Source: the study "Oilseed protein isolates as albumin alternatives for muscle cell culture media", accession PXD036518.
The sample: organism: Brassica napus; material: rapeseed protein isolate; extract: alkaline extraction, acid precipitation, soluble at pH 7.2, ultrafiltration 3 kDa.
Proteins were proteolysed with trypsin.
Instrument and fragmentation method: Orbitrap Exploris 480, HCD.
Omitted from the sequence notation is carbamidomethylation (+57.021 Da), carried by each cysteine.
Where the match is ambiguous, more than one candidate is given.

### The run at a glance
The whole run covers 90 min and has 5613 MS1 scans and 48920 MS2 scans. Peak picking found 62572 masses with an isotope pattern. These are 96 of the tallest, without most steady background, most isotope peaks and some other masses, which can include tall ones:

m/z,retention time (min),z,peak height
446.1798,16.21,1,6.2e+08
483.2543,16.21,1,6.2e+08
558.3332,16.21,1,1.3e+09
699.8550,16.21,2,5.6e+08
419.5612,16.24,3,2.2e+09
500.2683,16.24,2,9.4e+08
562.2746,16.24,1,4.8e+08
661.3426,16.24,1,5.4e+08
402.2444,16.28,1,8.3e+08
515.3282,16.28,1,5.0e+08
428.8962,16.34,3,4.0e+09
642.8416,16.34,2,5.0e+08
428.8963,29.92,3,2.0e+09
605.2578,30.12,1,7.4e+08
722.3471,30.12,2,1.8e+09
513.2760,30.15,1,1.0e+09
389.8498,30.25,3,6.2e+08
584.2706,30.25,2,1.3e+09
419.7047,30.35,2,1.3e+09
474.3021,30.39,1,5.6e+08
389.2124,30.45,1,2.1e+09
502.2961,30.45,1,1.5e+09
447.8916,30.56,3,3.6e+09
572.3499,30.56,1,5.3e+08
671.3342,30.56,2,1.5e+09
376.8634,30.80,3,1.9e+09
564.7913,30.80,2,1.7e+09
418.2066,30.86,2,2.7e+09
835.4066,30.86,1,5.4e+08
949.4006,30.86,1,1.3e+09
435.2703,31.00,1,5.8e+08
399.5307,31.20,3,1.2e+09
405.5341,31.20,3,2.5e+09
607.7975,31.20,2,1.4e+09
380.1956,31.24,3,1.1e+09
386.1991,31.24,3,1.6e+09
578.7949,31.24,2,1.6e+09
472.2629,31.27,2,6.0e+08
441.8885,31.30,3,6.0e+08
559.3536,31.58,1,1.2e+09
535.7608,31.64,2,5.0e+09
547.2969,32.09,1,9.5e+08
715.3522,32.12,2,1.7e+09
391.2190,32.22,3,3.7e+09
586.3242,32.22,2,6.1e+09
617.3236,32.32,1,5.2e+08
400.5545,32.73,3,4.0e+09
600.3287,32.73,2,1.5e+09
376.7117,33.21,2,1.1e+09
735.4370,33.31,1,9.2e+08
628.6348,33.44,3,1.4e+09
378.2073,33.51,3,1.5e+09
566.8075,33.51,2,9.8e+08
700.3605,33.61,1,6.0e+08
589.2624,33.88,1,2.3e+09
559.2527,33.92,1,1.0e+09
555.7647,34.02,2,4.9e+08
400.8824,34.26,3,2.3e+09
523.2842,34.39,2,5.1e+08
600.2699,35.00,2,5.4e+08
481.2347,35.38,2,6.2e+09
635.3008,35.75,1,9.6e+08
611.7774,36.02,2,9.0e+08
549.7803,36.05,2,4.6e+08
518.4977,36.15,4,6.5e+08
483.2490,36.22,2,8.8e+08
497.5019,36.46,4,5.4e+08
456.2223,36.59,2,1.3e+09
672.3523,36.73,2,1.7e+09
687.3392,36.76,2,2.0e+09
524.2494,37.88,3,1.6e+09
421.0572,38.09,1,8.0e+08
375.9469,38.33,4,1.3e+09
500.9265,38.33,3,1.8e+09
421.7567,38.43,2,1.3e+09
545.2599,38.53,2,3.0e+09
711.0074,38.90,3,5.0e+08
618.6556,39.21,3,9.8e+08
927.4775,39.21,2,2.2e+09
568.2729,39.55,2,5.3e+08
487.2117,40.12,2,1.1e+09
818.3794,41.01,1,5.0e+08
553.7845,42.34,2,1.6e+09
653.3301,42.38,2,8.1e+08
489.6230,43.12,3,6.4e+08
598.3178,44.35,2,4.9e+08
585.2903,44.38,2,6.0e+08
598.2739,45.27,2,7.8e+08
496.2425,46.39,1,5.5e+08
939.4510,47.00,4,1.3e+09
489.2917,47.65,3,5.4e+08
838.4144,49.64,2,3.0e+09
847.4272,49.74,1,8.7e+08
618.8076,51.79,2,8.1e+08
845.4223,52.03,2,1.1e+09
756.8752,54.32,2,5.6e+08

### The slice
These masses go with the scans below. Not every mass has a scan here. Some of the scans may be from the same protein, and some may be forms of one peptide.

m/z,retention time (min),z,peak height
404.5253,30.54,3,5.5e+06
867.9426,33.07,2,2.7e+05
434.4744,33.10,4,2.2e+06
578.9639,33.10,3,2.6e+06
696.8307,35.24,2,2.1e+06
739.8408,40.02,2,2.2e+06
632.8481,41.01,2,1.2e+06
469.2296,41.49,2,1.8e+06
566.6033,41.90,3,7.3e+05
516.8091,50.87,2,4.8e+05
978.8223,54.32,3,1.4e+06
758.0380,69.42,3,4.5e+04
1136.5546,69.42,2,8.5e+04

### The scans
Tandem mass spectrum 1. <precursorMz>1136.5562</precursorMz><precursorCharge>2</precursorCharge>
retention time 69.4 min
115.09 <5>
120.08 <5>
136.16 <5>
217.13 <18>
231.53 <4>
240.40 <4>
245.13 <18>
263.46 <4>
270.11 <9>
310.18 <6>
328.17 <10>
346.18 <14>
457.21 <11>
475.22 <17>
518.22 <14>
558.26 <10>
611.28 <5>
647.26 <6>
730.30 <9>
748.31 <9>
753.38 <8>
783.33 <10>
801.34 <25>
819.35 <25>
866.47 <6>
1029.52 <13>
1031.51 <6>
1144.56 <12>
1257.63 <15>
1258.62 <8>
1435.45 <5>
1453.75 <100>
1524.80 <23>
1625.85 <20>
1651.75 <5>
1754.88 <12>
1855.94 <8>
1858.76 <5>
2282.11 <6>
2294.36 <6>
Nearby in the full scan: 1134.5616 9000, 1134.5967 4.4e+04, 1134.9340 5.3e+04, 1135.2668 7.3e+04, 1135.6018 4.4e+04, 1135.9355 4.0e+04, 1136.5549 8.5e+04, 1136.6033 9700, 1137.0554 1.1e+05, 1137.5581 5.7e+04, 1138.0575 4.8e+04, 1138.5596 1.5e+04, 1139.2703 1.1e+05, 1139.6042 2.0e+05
Proposed sequence: GDPFTETAPVLDYLENSLYK (confidence 0.99)
Interpreted peaks: y2 at 310.18; y6 at 753.38; y7 at 866.47; y8 at 1029.52; y9 at 1144.56; y10 at 1257.63; y12 at 1453.75; y13 at 1524.80; y14 at 1625.85; y15 at 1754.88; y16 at 1855.94; b3 at 270.11; b5 at 518.22; b6 at 647.26; b7 at 748.31; b8 at 819.35; b7-H2O at 730.30; b8-H2O at 801.34; int. PF-CO at 217.13; int. PF at 245.13; int. PFT-H2O at 328.17; int. PFT at 346.18; int. PFTE at 475.22; F immonium at 120.08

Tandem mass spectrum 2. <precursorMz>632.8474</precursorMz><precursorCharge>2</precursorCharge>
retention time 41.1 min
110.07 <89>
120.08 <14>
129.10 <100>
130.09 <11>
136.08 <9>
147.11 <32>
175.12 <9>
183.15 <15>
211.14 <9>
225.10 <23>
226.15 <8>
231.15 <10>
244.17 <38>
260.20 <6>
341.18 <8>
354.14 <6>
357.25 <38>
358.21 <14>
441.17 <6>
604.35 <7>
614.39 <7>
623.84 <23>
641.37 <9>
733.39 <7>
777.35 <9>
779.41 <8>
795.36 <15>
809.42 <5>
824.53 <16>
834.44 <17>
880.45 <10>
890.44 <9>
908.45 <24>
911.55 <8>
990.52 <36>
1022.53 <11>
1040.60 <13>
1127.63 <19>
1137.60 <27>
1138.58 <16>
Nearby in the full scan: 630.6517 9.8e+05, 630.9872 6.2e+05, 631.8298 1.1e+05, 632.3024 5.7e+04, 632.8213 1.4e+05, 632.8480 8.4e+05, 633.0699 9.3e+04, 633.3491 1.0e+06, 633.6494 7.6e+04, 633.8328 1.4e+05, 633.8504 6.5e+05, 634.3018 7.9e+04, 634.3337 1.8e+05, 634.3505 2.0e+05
Proposed sequence: HSESPISGLPIK (confidence 0.99)
Interpreted peaks: y1 at 147.11; y2 at 260.20; y3 at 357.25; y6 at 614.39; y8 at 824.53; y9 at 911.55; y10 at 1040.60; y11 at 1127.63; b2 at 225.10; b3 at 354.14; b4 at 441.17; b8 at 795.36; b9 at 908.45; y1-H2O at 129.10; y1-NH3 at 130.09; b8-H2O at 777.35; b9-H2O at 890.44; a9 at 880.45; parent-H2O 2+ at 623.84; int. PI-CO at 183.15; int. PI at 211.14; H immonium at 110.07
Apparently also in the isolation window: KFGVTEFVNPK, charge 2, m/z 633.35; its peaks: y2 at 244.17; y3 at 358.21; y5 at 604.35; y6 at 733.39; b7 at 809.42; y7 at 834.44; y9 at 990.52; b9 at 1022.53; y10 at 1137.60

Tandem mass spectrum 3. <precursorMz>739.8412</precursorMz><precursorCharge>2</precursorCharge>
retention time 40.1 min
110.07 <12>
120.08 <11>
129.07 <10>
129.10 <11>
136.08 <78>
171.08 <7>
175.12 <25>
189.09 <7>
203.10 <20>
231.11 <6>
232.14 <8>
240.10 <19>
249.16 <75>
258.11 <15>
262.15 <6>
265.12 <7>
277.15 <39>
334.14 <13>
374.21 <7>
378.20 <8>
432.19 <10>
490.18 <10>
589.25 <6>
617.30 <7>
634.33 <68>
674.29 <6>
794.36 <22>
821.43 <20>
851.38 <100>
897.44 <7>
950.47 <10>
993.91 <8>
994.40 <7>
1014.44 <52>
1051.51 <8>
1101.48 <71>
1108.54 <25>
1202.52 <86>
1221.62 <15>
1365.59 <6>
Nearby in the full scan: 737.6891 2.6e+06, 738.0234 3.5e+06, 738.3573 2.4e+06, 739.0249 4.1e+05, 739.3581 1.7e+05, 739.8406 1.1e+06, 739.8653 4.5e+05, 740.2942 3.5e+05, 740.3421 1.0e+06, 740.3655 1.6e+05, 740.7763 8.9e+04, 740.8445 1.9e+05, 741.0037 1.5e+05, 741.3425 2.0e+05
Proposed sequence: LYTSYGCPYAQR (confidence 0.99)
Interpreted peaks: y1 at 175.12; y3 at 374.21; y5 at 634.33; y6 at 794.36; y7 at 851.38; y8 at 1014.44; y9 at 1101.48; y10 at 1202.52; y11 at 1365.59; b2 at 277.15; b3 at 378.20; y5-NH3 at 617.30; y11-H2O 2+ at 674.29; a2 at 249.16; int. TS-H2O at 171.08; int. TS at 189.09; int. YT at 265.12; Y immonium at 136.08
Apparently also in the isolation window: EQLGTEGYQQIGR, charge 2, m/z 739.87; its peaks: y2 at 232.14; b2 at 258.11; y7 at 821.43; y8 at 950.47; y9 at 1051.51; y10 at 1108.54; y11 at 1221.62

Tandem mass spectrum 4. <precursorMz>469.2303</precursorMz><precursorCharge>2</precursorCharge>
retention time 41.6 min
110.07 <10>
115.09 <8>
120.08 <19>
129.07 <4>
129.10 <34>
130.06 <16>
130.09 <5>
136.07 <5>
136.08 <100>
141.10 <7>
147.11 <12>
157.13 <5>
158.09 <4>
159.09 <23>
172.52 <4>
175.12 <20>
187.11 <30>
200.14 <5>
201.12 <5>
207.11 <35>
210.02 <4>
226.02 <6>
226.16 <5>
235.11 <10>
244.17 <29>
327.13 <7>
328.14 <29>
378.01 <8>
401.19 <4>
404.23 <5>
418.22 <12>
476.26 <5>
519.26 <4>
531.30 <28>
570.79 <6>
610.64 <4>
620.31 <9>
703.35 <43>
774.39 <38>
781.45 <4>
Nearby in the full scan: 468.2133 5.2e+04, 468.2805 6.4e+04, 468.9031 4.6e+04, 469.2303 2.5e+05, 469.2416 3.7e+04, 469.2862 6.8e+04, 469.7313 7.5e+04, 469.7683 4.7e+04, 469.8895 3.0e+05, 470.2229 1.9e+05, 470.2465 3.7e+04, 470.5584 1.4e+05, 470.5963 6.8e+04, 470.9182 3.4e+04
Proposed sequence: YAGDIGWR (confidence 0.95)
Interpreted peaks: y1 at 175.12; y3 at 418.22; y4 at 531.30; y6 at 703.35; y7 at 774.39; b2 at 235.11; y1-NH3 at 158.09; y3-NH3 at 401.19; a2 at 207.11; int. AG at 129.07; Y immonium at 136.08; W immonium at 159.09

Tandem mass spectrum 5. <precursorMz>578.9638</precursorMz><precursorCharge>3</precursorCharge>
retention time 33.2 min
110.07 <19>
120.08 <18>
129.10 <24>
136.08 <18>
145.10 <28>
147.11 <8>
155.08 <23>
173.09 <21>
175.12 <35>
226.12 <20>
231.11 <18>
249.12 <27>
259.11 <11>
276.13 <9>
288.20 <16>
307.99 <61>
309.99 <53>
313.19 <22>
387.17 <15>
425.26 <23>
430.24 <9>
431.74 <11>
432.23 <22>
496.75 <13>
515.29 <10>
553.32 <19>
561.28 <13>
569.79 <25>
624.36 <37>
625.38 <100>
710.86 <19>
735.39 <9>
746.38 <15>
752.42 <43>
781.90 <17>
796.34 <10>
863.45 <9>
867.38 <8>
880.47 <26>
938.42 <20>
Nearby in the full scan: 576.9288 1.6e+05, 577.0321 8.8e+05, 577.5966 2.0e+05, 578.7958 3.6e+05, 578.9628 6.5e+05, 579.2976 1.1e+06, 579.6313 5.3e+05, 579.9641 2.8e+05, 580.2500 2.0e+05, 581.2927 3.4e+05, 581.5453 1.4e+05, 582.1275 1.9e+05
Proposed sequence: ATAASLLDHDDPPQKR (confidence 0.90)
Interpreted peaks: y1 at 175.12; y5 at 625.38; y5 2+ at 313.19; y8 2+ at 496.75; y12 2+ at 710.86; y13 2+ at 746.38; y14 2+ at 781.90; b2 at 173.09; b2-H2O at 155.08; b3-H2O at 226.12; a2 at 145.10; H immonium at 110.07
Apparently also in the isolation window: EFQQAQHLR, charge 2, m/z 578.80; its peaks: y2 at 288.20; y3 at 425.26; y4 at 553.32; y5 at 624.36; y6 at 752.42; y7 at 880.47

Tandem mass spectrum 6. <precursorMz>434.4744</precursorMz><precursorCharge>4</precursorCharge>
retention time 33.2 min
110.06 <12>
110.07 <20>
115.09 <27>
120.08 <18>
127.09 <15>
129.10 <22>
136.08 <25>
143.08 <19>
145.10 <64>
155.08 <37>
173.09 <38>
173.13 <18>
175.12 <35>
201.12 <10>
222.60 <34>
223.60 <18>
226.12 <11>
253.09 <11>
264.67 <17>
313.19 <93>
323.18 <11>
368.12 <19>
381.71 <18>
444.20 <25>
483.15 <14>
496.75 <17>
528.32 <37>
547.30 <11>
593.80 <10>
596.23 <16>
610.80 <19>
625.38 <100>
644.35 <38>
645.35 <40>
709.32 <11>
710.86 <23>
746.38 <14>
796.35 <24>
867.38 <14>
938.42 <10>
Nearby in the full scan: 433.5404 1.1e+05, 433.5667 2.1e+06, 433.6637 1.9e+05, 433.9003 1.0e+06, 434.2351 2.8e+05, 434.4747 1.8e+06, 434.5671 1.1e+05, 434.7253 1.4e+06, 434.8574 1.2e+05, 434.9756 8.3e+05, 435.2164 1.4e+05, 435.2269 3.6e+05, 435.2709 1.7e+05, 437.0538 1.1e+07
Same neutral mass as scan 5, at another charge and at about the same time. Shared peaks include that scan's b2, y1, y5, y5 2+, y8 2+, y12 2+ and y13 2+.
Proposed sequence: ATAASLLDHDDPPQKR (confidence 0.99)
Interpreted peaks: y1 at 175.12; y4 at 528.32; y4 2+ at 264.67; y5 at 625.38; y5 2+ at 313.19; y8 2+ at 496.75; y10 2+ at 610.80; y12 2+ at 710.86; y13 2+ at 746.38; b2 at 173.09; b2-H2O at 155.08; b3-H2O at 226.12; a2 at 145.10; int. AA-CO at 115.09; int. AA at 143.08; int. SL-CO at 173.13; int. SL at 201.12; int. DH at 253.09; int. DHD at 368.12; int. DHDD at 483.15; H immonium at 110.07

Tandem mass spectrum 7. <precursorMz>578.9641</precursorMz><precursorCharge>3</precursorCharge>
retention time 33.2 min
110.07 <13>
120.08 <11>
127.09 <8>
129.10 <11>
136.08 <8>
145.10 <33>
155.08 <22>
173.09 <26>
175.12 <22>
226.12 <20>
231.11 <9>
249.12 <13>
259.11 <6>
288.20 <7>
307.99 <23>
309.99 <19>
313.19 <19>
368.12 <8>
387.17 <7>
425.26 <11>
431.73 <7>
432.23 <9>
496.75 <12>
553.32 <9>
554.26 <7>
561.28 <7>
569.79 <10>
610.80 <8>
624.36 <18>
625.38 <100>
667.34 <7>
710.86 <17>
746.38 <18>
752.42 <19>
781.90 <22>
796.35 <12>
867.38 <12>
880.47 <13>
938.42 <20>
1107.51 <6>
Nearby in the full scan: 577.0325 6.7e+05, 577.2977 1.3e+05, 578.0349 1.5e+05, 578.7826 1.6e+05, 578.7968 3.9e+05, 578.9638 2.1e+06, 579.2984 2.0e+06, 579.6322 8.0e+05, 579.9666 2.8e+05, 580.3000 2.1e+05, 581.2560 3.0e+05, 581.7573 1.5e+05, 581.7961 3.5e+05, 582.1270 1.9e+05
Same precursor as scan 5 and at about the same time. Recurring here: that scan's b2, y1, y5, y5 2+, y8 2+, y12 2+, y13 2+ and y14 2+.
Proposed sequence: ATAASLLDHDDPPQKR (confidence 0.99)
Interpreted peaks: y1 at 175.12; y5 at 625.38; y5 2+ at 313.19; y8 2+ at 496.75; y9 at 1107.51; y9 2+ at 554.26; y10 2+ at 610.80; y11 2+ at 667.34; y12 2+ at 710.86; y13 2+ at 746.38; y14 2+ at 781.90; b2 at 173.09; b2-H2O at 155.08; b3-H2O at 226.12; a2 at 145.10; int. DHD at 368.12; H immonium at 110.07
Apparently also in the isolation window: EFQQAQHLR, charge 2, m/z 578.80; its peaks: y2 at 288.20; y3 at 425.26; y4 at 553.32; y5 at 624.36; y6 at 752.42; y7 at 880.47

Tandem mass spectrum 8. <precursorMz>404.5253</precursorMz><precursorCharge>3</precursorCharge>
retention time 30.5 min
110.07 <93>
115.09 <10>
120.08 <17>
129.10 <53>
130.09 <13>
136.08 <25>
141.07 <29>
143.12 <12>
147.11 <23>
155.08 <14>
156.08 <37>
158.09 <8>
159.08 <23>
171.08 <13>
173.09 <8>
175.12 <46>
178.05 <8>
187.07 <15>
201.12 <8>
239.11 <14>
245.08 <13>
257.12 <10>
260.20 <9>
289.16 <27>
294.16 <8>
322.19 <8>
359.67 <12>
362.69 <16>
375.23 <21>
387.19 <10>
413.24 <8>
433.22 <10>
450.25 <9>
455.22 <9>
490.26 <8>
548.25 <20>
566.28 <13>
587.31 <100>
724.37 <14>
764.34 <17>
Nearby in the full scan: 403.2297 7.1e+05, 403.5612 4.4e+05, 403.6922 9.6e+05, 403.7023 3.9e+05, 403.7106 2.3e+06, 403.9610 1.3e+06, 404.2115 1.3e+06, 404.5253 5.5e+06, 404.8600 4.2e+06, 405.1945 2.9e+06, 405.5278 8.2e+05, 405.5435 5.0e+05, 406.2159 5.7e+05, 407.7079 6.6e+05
Proposed sequence: ADEATHPDSIR (confidence 0.99)
Interpreted peaks: y1 at 175.12; y3 at 375.23; y4 at 490.26; y5 at 587.31; y5 2+ at 294.16; y6 at 724.37; y6 2+ at 362.69; b2 at 187.07; y1-NH3 at 158.09; a2 at 159.08; int. AT-H2O at 155.08; int. AT at 173.09; int. SI at 201.12; int. TH at 239.11; int. DE at 245.08; H immonium at 110.07

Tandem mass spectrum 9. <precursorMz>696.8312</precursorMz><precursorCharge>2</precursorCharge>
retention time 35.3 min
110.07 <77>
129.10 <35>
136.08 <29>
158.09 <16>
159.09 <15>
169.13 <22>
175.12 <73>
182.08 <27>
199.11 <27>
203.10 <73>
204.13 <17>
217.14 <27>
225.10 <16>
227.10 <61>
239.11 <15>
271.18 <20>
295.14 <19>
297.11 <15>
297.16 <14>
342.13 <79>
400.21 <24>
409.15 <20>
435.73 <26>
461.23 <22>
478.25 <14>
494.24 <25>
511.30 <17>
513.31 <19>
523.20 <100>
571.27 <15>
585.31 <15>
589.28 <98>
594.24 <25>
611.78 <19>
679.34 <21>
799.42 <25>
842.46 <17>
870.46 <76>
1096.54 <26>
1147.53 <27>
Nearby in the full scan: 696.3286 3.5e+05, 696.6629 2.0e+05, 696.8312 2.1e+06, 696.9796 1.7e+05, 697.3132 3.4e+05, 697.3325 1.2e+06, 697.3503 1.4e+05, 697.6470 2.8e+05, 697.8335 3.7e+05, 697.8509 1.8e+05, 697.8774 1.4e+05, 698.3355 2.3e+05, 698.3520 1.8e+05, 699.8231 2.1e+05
Proposed sequence: HSVHQPLAPEDY (confidence 0.99)
Interpreted peaks: y1 at 182.08; y2 at 297.11; y4 at 523.20; y5 at 594.24; b2 at 225.10; b4 at 461.23; b5 at 589.28; b7 at 799.42; b7 2+ at 400.21; b8 at 870.46; b8 2+ at 435.73; b5-H2O at 571.27; a8 at 842.46; int. PE-CO at 199.11; int. PE at 227.10; int. PED at 342.13; H immonium at 110.07; Y immonium at 136.08

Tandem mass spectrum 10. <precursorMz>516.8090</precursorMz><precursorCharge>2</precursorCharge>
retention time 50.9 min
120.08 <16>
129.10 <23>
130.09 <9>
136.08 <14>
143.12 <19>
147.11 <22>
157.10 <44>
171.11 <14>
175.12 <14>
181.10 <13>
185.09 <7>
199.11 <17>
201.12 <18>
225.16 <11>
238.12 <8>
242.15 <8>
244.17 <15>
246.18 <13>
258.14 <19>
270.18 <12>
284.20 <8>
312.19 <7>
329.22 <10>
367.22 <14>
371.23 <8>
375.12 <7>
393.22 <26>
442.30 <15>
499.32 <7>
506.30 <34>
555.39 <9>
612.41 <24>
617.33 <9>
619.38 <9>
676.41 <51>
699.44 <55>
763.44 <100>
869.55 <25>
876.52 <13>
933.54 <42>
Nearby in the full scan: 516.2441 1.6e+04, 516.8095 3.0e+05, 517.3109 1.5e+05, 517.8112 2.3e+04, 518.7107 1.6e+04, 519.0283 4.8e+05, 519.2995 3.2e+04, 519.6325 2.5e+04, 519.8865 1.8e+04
Proposed sequence: VGLSGILM(+15.99)VK (confidence 0.99)
Interpreted peaks: y1 at 147.11; y2 at 246.18; y3 at 393.22; y4 at 506.30; y5 at 619.38; y6 at 676.41; y7 at 763.44; y8 at 876.52; y9 at 933.54; b2 at 157.10; b3 at 270.18; y1-NH3 at 130.09; y3-CH4SO at 329.22; y4-CH4SO at 442.30; y5-CH4SO at 555.39; y6-CH4SO at 612.41; y7-CH4SO at 699.44; y9-CH4SO at 869.55; a2 at 129.10; int. GL-CO at 143.12; int. GL at 171.11; int. LS at 201.12; int. GLS at 258.14; int. GIL at 284.20; int. LSGI at 371.23

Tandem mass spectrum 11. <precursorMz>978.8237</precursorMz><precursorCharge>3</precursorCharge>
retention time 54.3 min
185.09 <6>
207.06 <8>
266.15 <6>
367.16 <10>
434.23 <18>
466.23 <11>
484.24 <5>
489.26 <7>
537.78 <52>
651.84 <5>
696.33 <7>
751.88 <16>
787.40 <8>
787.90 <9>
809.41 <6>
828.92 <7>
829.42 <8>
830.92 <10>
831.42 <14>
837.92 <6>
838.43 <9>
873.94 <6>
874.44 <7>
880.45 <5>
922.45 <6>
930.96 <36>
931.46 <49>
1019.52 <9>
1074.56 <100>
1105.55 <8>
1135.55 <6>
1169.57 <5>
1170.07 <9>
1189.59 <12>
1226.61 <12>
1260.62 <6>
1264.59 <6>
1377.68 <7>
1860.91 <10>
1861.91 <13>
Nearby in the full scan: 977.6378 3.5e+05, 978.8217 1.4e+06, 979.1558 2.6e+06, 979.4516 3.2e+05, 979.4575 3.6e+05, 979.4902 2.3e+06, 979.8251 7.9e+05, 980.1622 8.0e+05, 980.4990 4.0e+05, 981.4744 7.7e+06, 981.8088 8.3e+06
Proposed sequence: (+42.01)-ASPSVLEHRPASLDATADPPALFDGTTR (confidence 0.99)
Interpreted peaks: y4 at 434.23; y6 at 696.33; y7 at 809.41; y8 at 880.45; y9 2+ at 489.26; y10 at 1074.56; y10 2+ at 537.78; y11 at 1189.59; y12 at 1260.62; y16 2+ at 830.92; y22 2+ at 1169.57; b5 at 484.24; b9 at 1019.52; b14 2+ at 751.88; b15 2+ at 787.40; b16 2+ at 837.92; b18 at 1860.91; b18 2+ at 930.96; b4-H2O at 367.16; b5-H2O at 466.23; b16-H2O 2+ at 828.92; b18-NH3 2+ at 922.45; int. SP at 185.09; int. PPA at 266.15; b15 2+ isotope at 787.90; b16-H2O 2+ isotope at 829.42; y16 2+ isotope at 831.42; b16 2+ isotope at 838.43; b18 2+ isotope at 931.46; y22 2+ isotope at 1170.07; b18 isotope at 1861.91

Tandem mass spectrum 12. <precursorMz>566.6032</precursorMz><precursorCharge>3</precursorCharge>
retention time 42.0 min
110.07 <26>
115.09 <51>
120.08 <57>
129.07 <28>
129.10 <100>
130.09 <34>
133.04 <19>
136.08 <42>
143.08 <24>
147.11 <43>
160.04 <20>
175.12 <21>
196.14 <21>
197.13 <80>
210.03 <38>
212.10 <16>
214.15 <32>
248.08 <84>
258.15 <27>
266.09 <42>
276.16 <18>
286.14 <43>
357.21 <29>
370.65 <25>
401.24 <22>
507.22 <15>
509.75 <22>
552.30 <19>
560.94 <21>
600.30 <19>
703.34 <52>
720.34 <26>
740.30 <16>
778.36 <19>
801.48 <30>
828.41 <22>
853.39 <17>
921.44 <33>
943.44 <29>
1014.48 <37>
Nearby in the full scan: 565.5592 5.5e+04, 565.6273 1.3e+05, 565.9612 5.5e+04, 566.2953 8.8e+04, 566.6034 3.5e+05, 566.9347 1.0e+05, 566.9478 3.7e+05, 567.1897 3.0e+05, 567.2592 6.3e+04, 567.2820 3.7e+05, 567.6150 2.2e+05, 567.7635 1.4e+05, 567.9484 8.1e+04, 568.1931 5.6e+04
Proposed sequence: AAPNFEHDLPVCEAK (confidence 0.85)
Interpreted peaks: y1 at 147.11; y4 at 507.22; y6 at 703.34; y13 2+ at 778.36; b2 at 143.08; y1-H2O at 129.10; y1-NH3 at 130.09; a2 at 115.09; int. PNFEHD at 740.30; H immonium at 110.07; F immonium at 120.08; C(cam) immonium at 133.04

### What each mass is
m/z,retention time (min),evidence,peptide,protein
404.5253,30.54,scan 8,ADEATHPDSIR,hypothetical protein (A0A816L8M4)
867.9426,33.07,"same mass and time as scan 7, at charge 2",ATAASLLDHDDPPQKR,Amine oxidase (A0ABQ8B199)
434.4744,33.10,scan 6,ATAASLLDHDDPPQKR,Amine oxidase (A0ABQ8B199)
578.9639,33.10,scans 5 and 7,ATAASLLDHDDPPQKR,Amine oxidase (A0ABQ8B199)
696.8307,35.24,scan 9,HSVHQPLAPEDY,hypothetical protein (A0A816L8M4)
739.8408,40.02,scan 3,LYTSYGCPYAQR,GST N-terminal domain-containing protein (A0ABQ8AT49)
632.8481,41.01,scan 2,HSESPISGLPIK,Amine oxidase (A0ABQ8B199)
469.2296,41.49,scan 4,YAGDIGWR,Amine oxidase (A0ABQ8B199)
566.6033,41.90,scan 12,AAPNFEHDLPVCEAK,Amine oxidase (A0ABQ8B199)
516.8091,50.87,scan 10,VGLSGILM(+15.99)VK,Amine oxidase (A0ABQ8B199)
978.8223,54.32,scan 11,(+42.01)-ASPSVLEHRPASLDATADPPALFDGTTR,a variant or close relative of GST N-terminal domain-containing protein (A0ABQ8AT49)
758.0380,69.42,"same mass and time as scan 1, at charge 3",GDPFTETAPVLDYLENSLYK,GST N-terminal domain-containing protein (A0ABQ8AT49)
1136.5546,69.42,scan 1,GDPFTETAPVLDYLENSLYK,GST N-terminal domain-containing protein (A0ABQ8AT49)

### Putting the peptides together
- Scans 1, 3 and 11: 3 peptides of GST N-terminal domain-containing protein (HID58_044956, A0ABQ8AT49) or of its close relatives.
- Scans 2, 4, 5, 6, 7, 10 and 12: 5 peptides of Amine oxidase (HID58_048148, A0ABQ8B199). These scans cover residues 430-449, 486-495, 618-633 and 725-739 of its 743 residues.
- Scans 8 and 9: 2 peptides of hypothetical protein (DARMORV10_C05P16190.1, A0A816L8M4). These scans cover residues 14-24 and 257-268 of its 268 residues.